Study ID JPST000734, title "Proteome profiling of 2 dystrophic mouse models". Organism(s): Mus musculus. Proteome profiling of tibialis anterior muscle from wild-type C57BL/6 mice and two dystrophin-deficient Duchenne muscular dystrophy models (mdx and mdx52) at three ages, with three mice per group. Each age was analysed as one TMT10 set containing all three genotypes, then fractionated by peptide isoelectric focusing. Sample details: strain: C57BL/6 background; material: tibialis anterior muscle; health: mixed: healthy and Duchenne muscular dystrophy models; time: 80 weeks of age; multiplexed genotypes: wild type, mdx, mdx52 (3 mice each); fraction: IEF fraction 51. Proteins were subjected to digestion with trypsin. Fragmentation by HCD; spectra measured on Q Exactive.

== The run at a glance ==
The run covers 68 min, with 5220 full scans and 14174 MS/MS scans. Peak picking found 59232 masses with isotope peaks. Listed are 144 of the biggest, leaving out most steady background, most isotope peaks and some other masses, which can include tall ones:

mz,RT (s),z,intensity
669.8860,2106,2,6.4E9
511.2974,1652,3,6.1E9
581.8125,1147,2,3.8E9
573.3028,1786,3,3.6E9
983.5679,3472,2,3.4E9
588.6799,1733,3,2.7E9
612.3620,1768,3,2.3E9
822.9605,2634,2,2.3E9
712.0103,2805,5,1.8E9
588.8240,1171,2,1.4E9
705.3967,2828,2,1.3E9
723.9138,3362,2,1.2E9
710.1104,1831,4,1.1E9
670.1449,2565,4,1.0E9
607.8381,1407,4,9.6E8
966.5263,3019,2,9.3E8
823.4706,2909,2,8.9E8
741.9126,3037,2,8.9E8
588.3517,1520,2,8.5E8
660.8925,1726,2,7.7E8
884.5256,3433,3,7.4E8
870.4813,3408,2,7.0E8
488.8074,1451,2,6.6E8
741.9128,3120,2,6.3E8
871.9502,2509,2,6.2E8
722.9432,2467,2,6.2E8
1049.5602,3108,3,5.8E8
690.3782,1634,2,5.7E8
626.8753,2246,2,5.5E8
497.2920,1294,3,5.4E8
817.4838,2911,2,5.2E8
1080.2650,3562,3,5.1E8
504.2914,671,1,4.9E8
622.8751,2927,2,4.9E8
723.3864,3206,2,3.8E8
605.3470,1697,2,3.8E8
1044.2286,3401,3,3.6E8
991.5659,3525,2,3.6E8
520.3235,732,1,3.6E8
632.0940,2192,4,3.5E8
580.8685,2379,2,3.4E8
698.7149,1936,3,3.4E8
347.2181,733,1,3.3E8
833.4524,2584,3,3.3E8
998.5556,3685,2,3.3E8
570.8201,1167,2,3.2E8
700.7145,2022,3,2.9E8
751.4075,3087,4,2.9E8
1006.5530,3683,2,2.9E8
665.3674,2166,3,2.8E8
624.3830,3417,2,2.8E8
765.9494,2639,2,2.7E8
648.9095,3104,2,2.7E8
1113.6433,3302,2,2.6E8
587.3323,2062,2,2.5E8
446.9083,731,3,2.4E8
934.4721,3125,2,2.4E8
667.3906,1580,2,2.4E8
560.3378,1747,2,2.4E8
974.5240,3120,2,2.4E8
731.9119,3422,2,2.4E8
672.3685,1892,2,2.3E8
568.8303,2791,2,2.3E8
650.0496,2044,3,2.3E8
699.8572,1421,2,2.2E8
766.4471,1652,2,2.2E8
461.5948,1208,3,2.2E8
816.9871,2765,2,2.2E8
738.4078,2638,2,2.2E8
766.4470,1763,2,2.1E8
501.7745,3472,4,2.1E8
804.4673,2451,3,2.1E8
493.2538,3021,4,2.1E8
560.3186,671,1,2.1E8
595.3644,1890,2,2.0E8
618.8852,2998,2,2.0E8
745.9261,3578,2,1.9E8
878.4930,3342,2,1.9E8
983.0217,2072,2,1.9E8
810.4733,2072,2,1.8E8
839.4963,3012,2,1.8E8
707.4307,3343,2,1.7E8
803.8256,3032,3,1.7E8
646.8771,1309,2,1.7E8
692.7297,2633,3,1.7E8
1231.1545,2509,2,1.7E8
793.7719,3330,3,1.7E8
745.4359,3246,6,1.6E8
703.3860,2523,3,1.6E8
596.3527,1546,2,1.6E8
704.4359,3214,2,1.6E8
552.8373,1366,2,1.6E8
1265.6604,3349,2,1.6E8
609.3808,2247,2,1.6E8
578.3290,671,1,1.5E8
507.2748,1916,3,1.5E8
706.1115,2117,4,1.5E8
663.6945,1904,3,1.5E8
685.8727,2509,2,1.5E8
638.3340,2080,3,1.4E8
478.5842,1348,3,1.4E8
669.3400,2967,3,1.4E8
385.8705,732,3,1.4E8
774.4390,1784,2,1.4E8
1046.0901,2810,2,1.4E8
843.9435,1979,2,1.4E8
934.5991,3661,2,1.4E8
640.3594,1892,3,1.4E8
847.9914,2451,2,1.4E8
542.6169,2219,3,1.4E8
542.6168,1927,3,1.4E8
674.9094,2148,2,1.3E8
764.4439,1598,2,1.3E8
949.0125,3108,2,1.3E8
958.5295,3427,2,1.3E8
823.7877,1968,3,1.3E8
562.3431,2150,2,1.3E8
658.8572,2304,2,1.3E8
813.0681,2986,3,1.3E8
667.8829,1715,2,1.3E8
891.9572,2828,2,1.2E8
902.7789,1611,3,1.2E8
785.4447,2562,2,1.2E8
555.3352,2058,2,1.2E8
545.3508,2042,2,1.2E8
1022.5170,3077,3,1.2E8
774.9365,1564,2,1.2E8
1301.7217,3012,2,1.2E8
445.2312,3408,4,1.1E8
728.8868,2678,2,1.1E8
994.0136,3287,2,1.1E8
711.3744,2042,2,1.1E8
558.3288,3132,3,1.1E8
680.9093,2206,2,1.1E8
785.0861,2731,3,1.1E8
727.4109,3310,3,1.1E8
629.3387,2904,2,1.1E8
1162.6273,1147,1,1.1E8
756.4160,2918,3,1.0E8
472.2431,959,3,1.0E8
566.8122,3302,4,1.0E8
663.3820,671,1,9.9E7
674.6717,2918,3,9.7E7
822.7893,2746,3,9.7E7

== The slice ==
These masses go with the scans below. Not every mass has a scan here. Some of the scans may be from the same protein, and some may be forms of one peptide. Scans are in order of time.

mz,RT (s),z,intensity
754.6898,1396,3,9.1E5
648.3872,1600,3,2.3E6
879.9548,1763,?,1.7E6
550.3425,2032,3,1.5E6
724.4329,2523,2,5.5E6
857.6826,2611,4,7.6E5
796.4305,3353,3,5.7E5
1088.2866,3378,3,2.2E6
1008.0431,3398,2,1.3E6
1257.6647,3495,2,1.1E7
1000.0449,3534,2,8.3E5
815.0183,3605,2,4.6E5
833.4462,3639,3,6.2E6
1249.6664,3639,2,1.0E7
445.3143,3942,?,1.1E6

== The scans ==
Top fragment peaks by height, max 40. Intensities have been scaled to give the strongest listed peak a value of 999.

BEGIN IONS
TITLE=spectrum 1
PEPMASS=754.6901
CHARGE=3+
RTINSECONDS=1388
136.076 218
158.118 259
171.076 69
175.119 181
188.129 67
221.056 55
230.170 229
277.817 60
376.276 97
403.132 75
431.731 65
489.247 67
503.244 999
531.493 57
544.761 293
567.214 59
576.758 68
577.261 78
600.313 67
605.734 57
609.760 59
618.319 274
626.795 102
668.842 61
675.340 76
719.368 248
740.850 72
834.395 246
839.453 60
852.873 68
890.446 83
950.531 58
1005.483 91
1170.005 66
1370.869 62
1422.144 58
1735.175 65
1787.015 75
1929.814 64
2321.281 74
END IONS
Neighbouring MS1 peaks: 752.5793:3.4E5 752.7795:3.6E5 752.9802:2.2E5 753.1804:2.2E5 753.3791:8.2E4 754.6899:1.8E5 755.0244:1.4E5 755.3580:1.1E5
Marked peaks: 175.119 -> y1; 618.319 -> y6; 719.368 -> y7; 834.395 -> y8; 890.446 -> b7; 1005.483 -> b8; 503.244 -> b8 2+; 576.758 -> b9 2+; 600.313 -> y6-H2O; 136.076 -> imm Y; 230.170 -> whole tag; 577.261 -> b9 2+ isotope
Sequence: [+229.1629]-RGSGSSEDM[+15.9949]YLDTPTSASR (confidence 90%)
Source protein: Protein phosphatase 1 regulatory subunit 3A (Ppp1r3a, Q99MR9)

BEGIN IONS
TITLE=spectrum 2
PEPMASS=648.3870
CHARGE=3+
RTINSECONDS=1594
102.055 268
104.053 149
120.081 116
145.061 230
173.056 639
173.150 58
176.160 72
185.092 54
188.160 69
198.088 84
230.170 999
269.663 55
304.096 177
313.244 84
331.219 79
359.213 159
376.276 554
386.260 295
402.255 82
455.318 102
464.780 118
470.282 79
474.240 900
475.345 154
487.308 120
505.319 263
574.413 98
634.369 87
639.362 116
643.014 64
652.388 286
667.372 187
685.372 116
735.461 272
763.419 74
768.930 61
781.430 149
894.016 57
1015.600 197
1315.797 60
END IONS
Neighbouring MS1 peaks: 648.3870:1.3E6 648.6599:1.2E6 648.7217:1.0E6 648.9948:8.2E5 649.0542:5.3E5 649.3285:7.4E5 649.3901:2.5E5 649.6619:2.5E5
Marked peaks: 376.276 -> y1; 475.345 -> y2; 574.413 -> y3; 1015.600 -> y7; 735.461 -> y9 2+; 359.213 -> b1; 474.240 -> b2; 464.780 -> b4 2+; 685.372 -> b8 2+; 331.219 -> a1; 102.055 -> imm E; 230.170 -> whole tag
Sequence: [+229.1629]-EDPK[+229.1629]PSQEVVK[+229.1629] (confidence 99%)
Source protein: Histone-lysine N-methyltransferase Smyd1 (Smyd1, P97443)

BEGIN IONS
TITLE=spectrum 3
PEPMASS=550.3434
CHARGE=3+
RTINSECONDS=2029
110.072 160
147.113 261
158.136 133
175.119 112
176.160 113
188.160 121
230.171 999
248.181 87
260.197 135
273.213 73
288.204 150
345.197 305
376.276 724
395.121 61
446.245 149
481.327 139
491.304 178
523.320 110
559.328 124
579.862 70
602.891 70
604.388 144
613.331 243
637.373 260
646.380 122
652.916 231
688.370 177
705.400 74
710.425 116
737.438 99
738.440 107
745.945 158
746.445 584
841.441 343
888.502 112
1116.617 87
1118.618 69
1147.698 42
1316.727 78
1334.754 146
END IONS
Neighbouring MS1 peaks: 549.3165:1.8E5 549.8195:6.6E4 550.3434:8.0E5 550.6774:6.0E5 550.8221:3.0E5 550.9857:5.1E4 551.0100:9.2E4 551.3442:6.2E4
Marked peaks: 376.276 -> y1; 491.304 -> y2; 604.388 -> y3; 481.327 -> y4 2+; 652.916 -> y7 2+; 345.197 -> b1; 446.245 -> b2; 559.328 -> b3; 688.370 -> b4; 523.320 -> b5 2+; 579.862 -> b6 2+; 637.373 -> b7 2+; 230.171 -> whole tag
Sequence: [+229.1629]-DTLEK[+229.1629]IDK[+229.1629] (confidence 99%)
Source protein: Histone-lysine N-methyltransferase Smyd1 (Smyd1, P97443)

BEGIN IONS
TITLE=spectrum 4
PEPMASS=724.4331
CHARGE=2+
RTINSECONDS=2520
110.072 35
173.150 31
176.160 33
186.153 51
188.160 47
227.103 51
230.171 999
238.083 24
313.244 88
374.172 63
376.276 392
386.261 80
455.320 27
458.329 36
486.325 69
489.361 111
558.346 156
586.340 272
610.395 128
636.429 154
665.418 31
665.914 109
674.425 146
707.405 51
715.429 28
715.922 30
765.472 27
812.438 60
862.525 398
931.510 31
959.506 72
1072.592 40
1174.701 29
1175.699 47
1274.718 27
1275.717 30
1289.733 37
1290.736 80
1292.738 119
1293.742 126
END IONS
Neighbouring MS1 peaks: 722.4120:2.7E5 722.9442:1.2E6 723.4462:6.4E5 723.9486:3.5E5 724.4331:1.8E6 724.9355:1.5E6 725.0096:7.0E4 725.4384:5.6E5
Marked peaks: 376.276 -> y1; 489.361 -> y2; 636.429 -> y3; 765.472 -> y4; 862.525 -> y5; 586.340 -> b2; 812.438 -> b4; 959.506 -> b5; 1072.592 -> b6; 558.346 -> a2; 931.510 -> a5; 715.429 -> prec-H2O 2+; 715.922 -> prec-NH3 2+; 374.172 -> int PEF; 230.171 -> whole tag
Sequence: [+229.1629]-QK[+100.0160]PEFLK[+229.1629] (confidence 90%)
Source protein: Glutathione S-transferase Mu 1 (Gstm1, P10649) (or a close relative)

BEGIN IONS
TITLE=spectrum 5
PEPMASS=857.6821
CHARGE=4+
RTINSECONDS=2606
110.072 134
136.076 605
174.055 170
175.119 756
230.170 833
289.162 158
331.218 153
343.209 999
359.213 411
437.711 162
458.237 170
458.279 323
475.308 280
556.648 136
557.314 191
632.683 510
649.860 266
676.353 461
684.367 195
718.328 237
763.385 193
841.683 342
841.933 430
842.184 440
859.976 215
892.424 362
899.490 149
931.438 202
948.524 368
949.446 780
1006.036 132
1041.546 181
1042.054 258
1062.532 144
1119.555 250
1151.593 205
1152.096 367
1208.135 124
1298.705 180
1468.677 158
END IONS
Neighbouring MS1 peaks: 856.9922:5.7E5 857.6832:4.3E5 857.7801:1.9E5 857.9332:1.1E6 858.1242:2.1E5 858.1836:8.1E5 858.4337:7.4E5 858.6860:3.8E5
Marked peaks: 175.119 -> y1; 359.213 -> b1; 458.279 -> b2; 676.353 -> b3; 763.385 -> b4; 892.424 -> b5; 949.446 -> b6; 1062.532 -> b7; 1119.555 -> b8; 1468.677 -> b11; 684.367 -> y6-CH4SO; 1298.705 -> y9-CH4SO; 931.438 -> b6-H2O; 331.218 -> a1; 841.683 -> prec-CH4SO 4+; 136.076 -> imm Y; 230.170 -> whole tag; 841.933 -> prec-CH4SO 4+ isotope; 842.184 -> prec-CH4SO 4+ 2nd isotope
Sequence: [+229.1629]-EVW[+31.9898]SEGLGYADVENRVPC[+57.0215]K[+229.1629]PETVM[+15.9949]R (confidence 30%) / [+229.1629]-EVW[+31.9898]SEGLGYADVENRVP[+15.9949]C[+57.0215]K[+229.1629]PETVMR (confidence 5%) / [+229.1629]-EVW[+31.9898]SEGLGYADVENRVPC[+57.0215]K[+229.1629]P[+15.9949]ETVMR (confidence 5%) / something unlisted (confidence 60%)
Source protein: Serine beta-lactamase-like protein LACTB, mitochondrial (Lactb, Q9EP89), if the peptide is right

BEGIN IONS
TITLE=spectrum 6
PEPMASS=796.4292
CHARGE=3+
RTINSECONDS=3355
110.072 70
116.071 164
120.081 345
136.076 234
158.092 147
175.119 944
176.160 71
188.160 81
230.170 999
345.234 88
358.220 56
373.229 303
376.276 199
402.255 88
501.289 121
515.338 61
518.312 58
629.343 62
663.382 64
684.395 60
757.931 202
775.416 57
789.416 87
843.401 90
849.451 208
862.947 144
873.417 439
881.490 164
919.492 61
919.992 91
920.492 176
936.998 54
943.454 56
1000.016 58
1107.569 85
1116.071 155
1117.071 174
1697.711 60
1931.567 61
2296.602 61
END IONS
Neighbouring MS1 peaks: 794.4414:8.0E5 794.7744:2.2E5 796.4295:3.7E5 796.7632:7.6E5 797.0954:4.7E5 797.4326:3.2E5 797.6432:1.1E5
Marked peaks: 175.119 -> y1; 663.382 -> y5; 881.490 -> y7; 684.395 -> y9 2+; 757.931 -> y10 2+; 373.229 -> b1; 501.289 -> b2; 629.343 -> b3; 873.417 -> b5; 789.416 -> b9 2+; 862.947 -> b10 2+; 919.492 -> b11 2+; 158.092 -> y1-NH3; 345.234 -> a1; 120.081 -> imm F; 230.170 -> whole tag; 919.992 -> b11 2+ isotope; 920.492 -> b11 2+ 2nd isotope
Sequence: [+229.1629]-E[+14.0157]QQEDFK[+229.1629]EAFLLFDR (confidence 90%)
Source protein: Myosin light chain 1/3, skeletal muscle isoform (Myl1, P05977)

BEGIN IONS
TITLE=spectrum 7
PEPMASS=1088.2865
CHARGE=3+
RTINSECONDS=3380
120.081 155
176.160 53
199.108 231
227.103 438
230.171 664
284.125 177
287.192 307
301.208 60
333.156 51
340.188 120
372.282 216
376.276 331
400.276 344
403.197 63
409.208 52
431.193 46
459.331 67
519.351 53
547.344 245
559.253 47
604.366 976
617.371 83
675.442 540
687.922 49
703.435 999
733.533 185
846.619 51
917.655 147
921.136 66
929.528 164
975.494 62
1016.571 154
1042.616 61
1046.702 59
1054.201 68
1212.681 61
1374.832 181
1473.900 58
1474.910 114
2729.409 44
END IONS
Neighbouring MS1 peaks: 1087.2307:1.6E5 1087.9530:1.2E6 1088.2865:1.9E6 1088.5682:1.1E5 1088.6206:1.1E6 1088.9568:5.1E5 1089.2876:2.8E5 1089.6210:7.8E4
Marked peaks: 376.276 -> y1; 733.533 -> y2; 846.619 -> y3; 917.655 -> y4; 459.331 -> y4 2+; 1046.702 -> y5; 1374.832 -> y8; 687.922 -> y8 2+; 1473.900 -> y9; 1016.571 -> y14 2+; 287.192 -> b1; 400.276 -> b2; 547.344 -> b3; 604.366 -> b4; 703.435 -> b5; 929.528 -> b7; 1042.616 -> b8; 1212.681 -> b10-H2O; 372.282 -> a2; 519.351 -> a3; 675.442 -> a5; 199.108 -> int TP; 227.103 -> int PE; 284.125 -> int PEG; 333.156 -> int GFQ; 340.188 -> int PEL; 431.193 -> int PEGF; 559.253 -> int PEGFQ; 120.081 -> imm F; 230.171 -> whole tag; 1474.910 -> y9 isotope
Sequence: [+229.1629]-GLFGVPELSTPEGFQVAQEEALK[+229.1629]K[+229.1629] selected as M+1 (confidence 99%)
Source protein: Mitochondrial intermediate peptidase (Mipep, A6H611)

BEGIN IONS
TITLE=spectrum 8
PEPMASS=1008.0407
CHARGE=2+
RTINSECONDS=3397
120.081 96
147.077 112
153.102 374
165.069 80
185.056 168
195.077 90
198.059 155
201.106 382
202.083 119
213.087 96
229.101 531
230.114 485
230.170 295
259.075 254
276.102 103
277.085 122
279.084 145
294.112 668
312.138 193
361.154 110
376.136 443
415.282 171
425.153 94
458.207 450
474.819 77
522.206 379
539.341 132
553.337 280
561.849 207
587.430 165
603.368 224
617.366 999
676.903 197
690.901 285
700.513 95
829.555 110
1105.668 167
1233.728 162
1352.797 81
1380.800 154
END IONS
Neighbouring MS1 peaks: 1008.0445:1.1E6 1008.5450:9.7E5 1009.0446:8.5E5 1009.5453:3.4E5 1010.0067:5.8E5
Marked peaks: 147.077 -> y1; 294.112 -> y2; 425.153 -> y3; 522.206 -> y4; 587.430 -> b1; 700.513 -> b2; 829.555 -> b3; 1105.668 -> b5; 1233.728 -> b6; 617.366 -> b6 2+; 1380.800 -> b7; 690.901 -> b7 2+; 230.114 -> y2-CH4SO; 276.102 -> y2-H2O; 277.085 -> y2-NH3; 361.154 -> y3-CH4SO; 458.207 -> y4-CH4SO; 1352.797 -> a7; 376.136 -> int PMM[+15.9949]; 120.081 -> imm F; 230.170 -> whole tag
Sequence: [+229.1629]-K[+229.1629]IEFEQFLPMM[+15.9949]Q (confidence 99%)
Source protein: Myosin light chain 1/3, skeletal muscle isoform (Myl1, P05977)

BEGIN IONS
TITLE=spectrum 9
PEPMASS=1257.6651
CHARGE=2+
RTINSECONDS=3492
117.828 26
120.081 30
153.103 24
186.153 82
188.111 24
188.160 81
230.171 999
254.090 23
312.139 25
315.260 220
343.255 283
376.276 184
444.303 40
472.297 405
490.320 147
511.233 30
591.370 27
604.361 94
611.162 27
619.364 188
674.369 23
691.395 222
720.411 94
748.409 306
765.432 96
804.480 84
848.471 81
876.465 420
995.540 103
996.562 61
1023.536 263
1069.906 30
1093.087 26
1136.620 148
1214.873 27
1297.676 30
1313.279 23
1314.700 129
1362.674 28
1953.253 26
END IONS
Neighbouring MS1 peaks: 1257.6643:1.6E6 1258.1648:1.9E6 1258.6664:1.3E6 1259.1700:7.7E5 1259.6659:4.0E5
Marked peaks: 376.276 -> y1; 490.320 -> y2; 604.361 -> y3; 691.395 -> y4; 804.480 -> y5; 343.255 -> b1; 472.297 -> b2; 619.364 -> b3; 748.409 -> b4; 876.465 -> b5; 1023.536 -> b6; 1136.620 -> b7; 674.369 -> y4-NH3; 1314.700 -> y10-CH4SO; 315.260 -> a1; 444.303 -> a2; 591.370 -> a3; 720.411 -> a4; 848.471 -> a5; 995.540 -> a6; 120.081 -> imm F; 230.171 -> whole tag
Sequence: [+229.1629]-IEFEQFLPM[+15.9949]MQAISNNK[+229.1629] (confidence 60%) / [+229.1629]-IEFEQFLPMM[+15.9949]QAISNNK[+229.1629] (confidence 40%)
Source protein: Myosin light chain 1/3, skeletal muscle isoform (Myl1, P05977)

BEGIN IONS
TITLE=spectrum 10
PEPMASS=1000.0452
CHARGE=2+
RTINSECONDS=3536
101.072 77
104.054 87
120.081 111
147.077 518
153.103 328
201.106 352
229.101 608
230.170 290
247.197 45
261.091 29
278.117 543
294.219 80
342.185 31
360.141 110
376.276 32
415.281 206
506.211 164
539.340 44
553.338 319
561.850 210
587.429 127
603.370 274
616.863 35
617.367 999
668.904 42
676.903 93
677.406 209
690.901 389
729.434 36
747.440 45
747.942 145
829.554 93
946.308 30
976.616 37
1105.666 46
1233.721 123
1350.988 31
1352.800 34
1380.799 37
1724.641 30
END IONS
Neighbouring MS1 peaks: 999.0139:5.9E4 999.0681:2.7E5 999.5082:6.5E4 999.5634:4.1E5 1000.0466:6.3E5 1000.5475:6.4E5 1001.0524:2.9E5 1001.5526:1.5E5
Against scan 8, this peptide measures about 15.99 Da lighter. The peaks in common include that scan's b1, b3, b5, b6, b6 2+, b7, b7 2+ and y1. Moved by the same mass: scan 8's y2 to 278.117, y4 to 506.211.
Marked peaks: 147.077 -> y1; 278.117 -> y2; 506.211 -> y4; 587.429 -> b1; 829.554 -> b3; 976.616 -> b4; 1105.666 -> b5; 1233.721 -> b6; 617.367 -> b6 2+; 1380.799 -> b7; 690.901 -> b7 2+; 747.440 -> b8 2+; 261.091 -> y2-NH3; 1352.800 -> a7; 201.106 -> int PM-CO; 229.101 -> int PM; 342.185 -> int LPM; 360.141 -> int PMM; 101.072 -> imm Q; 104.054 -> imm M; 120.081 -> imm F; 230.170 -> whole tag
Sequence: [+229.1629]-K[+229.1629]IEFEQFLPMMQ (confidence 99%)
Source protein: Myosin light chain 1/3, skeletal muscle isoform (Myl1, P05977)

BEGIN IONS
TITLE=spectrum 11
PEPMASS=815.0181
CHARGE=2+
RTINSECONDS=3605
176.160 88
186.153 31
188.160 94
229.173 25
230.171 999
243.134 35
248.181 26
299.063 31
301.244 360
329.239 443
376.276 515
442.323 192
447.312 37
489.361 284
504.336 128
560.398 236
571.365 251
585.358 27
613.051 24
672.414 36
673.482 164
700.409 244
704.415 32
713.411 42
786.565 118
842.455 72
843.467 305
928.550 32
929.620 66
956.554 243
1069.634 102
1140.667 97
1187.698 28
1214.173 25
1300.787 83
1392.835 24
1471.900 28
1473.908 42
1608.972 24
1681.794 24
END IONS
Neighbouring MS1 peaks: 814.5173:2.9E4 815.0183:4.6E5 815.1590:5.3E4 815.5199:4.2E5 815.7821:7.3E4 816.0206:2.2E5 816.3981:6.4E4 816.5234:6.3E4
Marked peaks: 376.276 -> y1; 489.361 -> y2; 560.398 -> y3; 673.482 -> y4; 786.565 -> y5; 929.620 -> y6; 1187.698 -> y8; 1300.787 -> y9; 329.239 -> b1; 442.323 -> b2; 571.365 -> b3; 700.409 -> b4; 843.467 -> b5; 956.554 -> b6; 1069.634 -> b7; 1140.667 -> b8; 585.358 -> y8-H2O 2+; 301.244 -> a1; 672.414 -> a4; 928.550 -> a6; 243.134 -> int LE; 230.171 -> whole tag
Sequence: [+229.1629]-VLEEE[+14.0157]LLALK[+229.1629] (confidence 90%)
Source protein: 3-hydroxyisobutyryl-CoA hydrolase, mitochondrial (Hibch, Q8QZS1)

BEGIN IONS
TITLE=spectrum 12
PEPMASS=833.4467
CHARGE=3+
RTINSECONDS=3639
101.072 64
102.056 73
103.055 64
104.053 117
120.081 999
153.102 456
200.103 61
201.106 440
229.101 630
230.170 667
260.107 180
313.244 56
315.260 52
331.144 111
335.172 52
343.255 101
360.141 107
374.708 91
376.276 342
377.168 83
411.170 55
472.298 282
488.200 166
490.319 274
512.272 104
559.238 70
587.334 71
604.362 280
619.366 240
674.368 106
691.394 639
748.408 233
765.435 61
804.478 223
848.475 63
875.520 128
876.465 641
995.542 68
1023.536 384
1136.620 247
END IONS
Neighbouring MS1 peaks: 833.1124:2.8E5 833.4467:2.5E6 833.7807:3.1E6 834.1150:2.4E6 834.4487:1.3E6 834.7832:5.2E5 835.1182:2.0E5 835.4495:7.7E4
Marked peaks: 376.276 -> y1; 490.319 -> y2; 604.362 -> y3; 691.394 -> y4; 804.478 -> y5; 875.520 -> y6; 343.255 -> b1; 472.298 -> b2; 619.366 -> b3; 748.408 -> b4; 876.465 -> b5; 1023.536 -> b6; 1136.620 -> b7; 587.334 -> y3-NH3; 674.368 -> y4-NH3; 315.260 -> a1; 848.475 -> a5; 995.542 -> a6; 200.103 -> int QA; 201.106 -> int PM-CO; 229.101 -> int PM; 260.107 -> int MQ; 331.144 -> int MQA; 360.141 -> int PMM; 488.200 -> int PMMQ; 559.238 -> int PMMQA; 101.072 -> imm Q; 102.056 -> imm E; 104.053 -> imm M; 120.081 -> imm F; 230.170 -> whole tag
Sequence: [+229.1629]-IEFEQFLPMMQAISNNK[+229.1629] (confidence 99%)
Source protein: Myosin light chain 1/3, skeletal muscle isoform (Myl1, P05977)

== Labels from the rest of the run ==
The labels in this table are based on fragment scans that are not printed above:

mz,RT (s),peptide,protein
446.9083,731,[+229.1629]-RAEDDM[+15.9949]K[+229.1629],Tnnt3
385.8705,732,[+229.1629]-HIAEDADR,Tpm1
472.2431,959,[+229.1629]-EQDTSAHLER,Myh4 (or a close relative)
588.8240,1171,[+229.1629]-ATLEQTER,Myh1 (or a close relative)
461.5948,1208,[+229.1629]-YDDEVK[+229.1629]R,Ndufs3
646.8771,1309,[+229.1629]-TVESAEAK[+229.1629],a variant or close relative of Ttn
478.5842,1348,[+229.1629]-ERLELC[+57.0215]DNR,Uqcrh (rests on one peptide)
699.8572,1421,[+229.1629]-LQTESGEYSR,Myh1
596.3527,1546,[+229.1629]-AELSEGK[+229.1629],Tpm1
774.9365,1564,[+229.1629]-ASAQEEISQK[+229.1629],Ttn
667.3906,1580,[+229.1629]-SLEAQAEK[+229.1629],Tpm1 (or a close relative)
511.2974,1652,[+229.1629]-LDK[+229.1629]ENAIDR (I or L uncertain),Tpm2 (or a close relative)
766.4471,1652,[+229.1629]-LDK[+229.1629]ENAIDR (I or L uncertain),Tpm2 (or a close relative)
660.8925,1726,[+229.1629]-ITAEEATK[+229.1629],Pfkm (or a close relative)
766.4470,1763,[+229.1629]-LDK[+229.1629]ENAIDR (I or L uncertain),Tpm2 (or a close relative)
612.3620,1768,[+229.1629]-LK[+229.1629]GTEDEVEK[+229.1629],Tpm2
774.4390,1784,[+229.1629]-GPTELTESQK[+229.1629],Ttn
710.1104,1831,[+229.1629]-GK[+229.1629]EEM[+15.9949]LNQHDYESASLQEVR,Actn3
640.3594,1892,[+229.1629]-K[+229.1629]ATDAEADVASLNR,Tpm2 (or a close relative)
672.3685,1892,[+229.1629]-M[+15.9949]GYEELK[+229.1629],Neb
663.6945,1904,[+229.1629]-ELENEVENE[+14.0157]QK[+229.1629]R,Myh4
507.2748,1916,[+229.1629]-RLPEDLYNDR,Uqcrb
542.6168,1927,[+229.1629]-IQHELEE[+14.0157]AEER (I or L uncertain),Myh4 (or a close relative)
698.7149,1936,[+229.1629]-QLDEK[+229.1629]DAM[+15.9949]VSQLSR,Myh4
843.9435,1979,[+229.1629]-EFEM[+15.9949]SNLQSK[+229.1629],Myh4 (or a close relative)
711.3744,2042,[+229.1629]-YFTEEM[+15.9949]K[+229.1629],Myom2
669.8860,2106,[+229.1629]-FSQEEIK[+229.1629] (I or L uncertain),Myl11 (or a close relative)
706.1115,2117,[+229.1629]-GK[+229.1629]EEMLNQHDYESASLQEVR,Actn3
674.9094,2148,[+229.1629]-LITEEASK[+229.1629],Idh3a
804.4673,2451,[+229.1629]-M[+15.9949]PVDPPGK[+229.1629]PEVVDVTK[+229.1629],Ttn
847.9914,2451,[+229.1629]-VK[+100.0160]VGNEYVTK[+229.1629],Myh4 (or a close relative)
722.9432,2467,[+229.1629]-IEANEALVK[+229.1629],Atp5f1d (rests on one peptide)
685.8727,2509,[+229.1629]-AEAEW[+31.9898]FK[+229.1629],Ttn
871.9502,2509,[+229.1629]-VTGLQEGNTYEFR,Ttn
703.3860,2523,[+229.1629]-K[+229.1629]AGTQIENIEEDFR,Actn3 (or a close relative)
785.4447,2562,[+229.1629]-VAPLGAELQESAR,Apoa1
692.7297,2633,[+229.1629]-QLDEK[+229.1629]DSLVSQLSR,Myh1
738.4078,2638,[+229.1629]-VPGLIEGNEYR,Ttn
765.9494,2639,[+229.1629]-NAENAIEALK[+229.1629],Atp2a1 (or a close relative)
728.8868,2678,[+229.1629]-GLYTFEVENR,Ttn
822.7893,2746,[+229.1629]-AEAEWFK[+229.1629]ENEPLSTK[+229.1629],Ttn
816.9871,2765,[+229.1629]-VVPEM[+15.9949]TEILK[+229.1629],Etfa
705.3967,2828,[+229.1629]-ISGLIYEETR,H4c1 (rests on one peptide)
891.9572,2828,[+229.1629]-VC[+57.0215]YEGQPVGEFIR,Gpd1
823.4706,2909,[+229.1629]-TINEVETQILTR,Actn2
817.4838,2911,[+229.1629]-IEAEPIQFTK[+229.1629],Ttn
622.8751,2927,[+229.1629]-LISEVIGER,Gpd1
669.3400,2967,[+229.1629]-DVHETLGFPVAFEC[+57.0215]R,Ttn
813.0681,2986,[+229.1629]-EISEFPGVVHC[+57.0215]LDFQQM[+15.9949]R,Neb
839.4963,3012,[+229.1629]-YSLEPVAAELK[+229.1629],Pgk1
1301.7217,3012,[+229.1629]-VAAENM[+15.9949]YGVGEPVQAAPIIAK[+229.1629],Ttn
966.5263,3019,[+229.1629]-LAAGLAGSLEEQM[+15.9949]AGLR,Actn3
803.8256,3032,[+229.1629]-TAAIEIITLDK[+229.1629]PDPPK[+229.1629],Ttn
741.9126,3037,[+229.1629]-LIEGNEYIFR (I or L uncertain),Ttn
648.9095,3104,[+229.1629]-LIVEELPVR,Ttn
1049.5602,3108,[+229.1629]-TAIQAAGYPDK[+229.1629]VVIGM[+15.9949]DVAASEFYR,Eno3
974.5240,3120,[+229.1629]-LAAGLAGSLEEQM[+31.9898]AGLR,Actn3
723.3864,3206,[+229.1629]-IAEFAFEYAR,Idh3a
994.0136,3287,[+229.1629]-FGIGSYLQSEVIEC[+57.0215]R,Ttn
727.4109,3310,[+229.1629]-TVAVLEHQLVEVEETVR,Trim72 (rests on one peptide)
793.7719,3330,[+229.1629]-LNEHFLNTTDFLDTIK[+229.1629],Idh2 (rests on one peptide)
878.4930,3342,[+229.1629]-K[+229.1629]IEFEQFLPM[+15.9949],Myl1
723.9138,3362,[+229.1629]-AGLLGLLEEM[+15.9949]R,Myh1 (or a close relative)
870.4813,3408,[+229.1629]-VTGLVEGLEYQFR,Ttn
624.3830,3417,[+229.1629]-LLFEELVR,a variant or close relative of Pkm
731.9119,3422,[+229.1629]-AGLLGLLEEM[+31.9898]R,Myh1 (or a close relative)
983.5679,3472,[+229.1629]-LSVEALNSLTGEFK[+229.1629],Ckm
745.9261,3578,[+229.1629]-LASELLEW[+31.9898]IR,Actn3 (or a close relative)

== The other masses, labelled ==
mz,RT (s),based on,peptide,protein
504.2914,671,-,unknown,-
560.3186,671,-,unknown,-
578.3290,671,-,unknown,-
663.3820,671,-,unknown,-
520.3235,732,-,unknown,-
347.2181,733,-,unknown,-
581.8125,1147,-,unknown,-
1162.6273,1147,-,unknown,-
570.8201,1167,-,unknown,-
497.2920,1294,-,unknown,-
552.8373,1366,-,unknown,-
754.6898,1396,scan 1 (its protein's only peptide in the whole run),[+229.1629]-RGSGSSEDM[+15.9949]YLDTPTSASR,Ppp1r3a (rests on one peptide)
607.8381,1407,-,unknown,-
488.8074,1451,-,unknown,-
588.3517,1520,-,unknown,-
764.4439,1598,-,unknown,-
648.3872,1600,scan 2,[+229.1629]-EDPK[+229.1629]PSQEVVK[+229.1629],Smyd1
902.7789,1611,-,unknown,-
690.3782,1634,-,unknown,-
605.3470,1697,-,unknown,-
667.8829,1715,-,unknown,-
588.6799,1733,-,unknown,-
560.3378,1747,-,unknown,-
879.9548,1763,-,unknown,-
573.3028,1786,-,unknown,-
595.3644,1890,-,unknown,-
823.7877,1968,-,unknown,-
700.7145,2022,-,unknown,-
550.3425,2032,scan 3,[+229.1629]-DTLEK[+229.1629]IDK[+229.1629],Smyd1
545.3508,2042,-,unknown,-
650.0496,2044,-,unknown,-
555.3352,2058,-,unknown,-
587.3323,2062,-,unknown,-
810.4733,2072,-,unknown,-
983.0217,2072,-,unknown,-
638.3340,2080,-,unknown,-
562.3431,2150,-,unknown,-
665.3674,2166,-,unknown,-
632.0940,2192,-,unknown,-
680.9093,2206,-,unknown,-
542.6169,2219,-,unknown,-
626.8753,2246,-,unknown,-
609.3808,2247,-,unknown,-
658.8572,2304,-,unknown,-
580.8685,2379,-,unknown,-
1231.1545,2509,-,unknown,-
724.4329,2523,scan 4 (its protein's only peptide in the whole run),[+229.1629]-QK[+100.0160]PEFLK[+229.1629],Gstm1 (or a close relative) (rests on one peptide)
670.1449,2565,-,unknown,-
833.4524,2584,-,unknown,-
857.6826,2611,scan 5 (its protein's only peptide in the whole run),[+229.1629]-EVW[+31.9898]SEGLGYADVENRVPC[+57.0215]K[+229.1629]PETVM[+15.9949]R (only a guess),"Lactb, if the peptide is right (rests on one peptide)"
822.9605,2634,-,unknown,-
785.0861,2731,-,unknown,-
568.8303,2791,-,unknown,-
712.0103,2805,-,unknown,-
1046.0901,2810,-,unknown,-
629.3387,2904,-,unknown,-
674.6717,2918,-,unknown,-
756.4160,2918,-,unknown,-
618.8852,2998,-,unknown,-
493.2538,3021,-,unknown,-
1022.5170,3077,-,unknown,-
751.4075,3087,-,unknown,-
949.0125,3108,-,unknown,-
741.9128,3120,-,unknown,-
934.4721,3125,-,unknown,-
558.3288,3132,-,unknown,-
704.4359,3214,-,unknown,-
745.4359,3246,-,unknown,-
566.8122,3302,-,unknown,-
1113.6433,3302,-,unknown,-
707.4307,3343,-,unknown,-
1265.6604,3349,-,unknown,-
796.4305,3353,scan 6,[+229.1629]-E[+14.0157]QQEDFK[+229.1629]EAFLLFDR,Myl1
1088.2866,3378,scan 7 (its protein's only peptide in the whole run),[+229.1629]-GLFGVPELSTPEGFQVAQEEALK[+229.1629]K[+229.1629] selected as M+1,Mipep (rests on one peptide)
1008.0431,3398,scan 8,[+229.1629]-K[+229.1629]IEFEQFLPMM[+15.9949]Q,Myl1
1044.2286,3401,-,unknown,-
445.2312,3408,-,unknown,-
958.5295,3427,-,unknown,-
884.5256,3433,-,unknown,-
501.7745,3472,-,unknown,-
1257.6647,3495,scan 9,[+229.1629]-IEFEQFLPM[+15.9949]MQAISNNK[+229.1629] (site uncertain),Myl1
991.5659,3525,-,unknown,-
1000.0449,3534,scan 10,[+229.1629]-K[+229.1629]IEFEQFLPMMQ,Myl1
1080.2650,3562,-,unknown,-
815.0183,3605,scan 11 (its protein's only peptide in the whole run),[+229.1629]-VLEEE[+14.0157]LLALK[+229.1629],Hibch (rests on one peptide)
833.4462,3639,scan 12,[+229.1629]-IEFEQFLPMMQAISNNK[+229.1629],Myl1
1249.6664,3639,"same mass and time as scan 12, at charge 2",[+229.1629]-IEFEQFLPMMQAISNNK[+229.1629],Myl1
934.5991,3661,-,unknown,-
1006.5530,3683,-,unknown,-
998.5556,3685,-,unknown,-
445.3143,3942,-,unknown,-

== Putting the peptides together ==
- Scans 2 and 3: 2 peptides of Histone-lysine N-methyltransferase Smyd1 (Smyd1, P97443). These scans cover residues 293-303 and 311-318 of its 490 residues.
- Scans 6, 8, 9, 10 and 12: 3 peptides of Myosin light chain 1/3, skeletal muscle isoform (Myl1, P05977). These scans cover residues 44-58 and 101-118 of its 188 residues.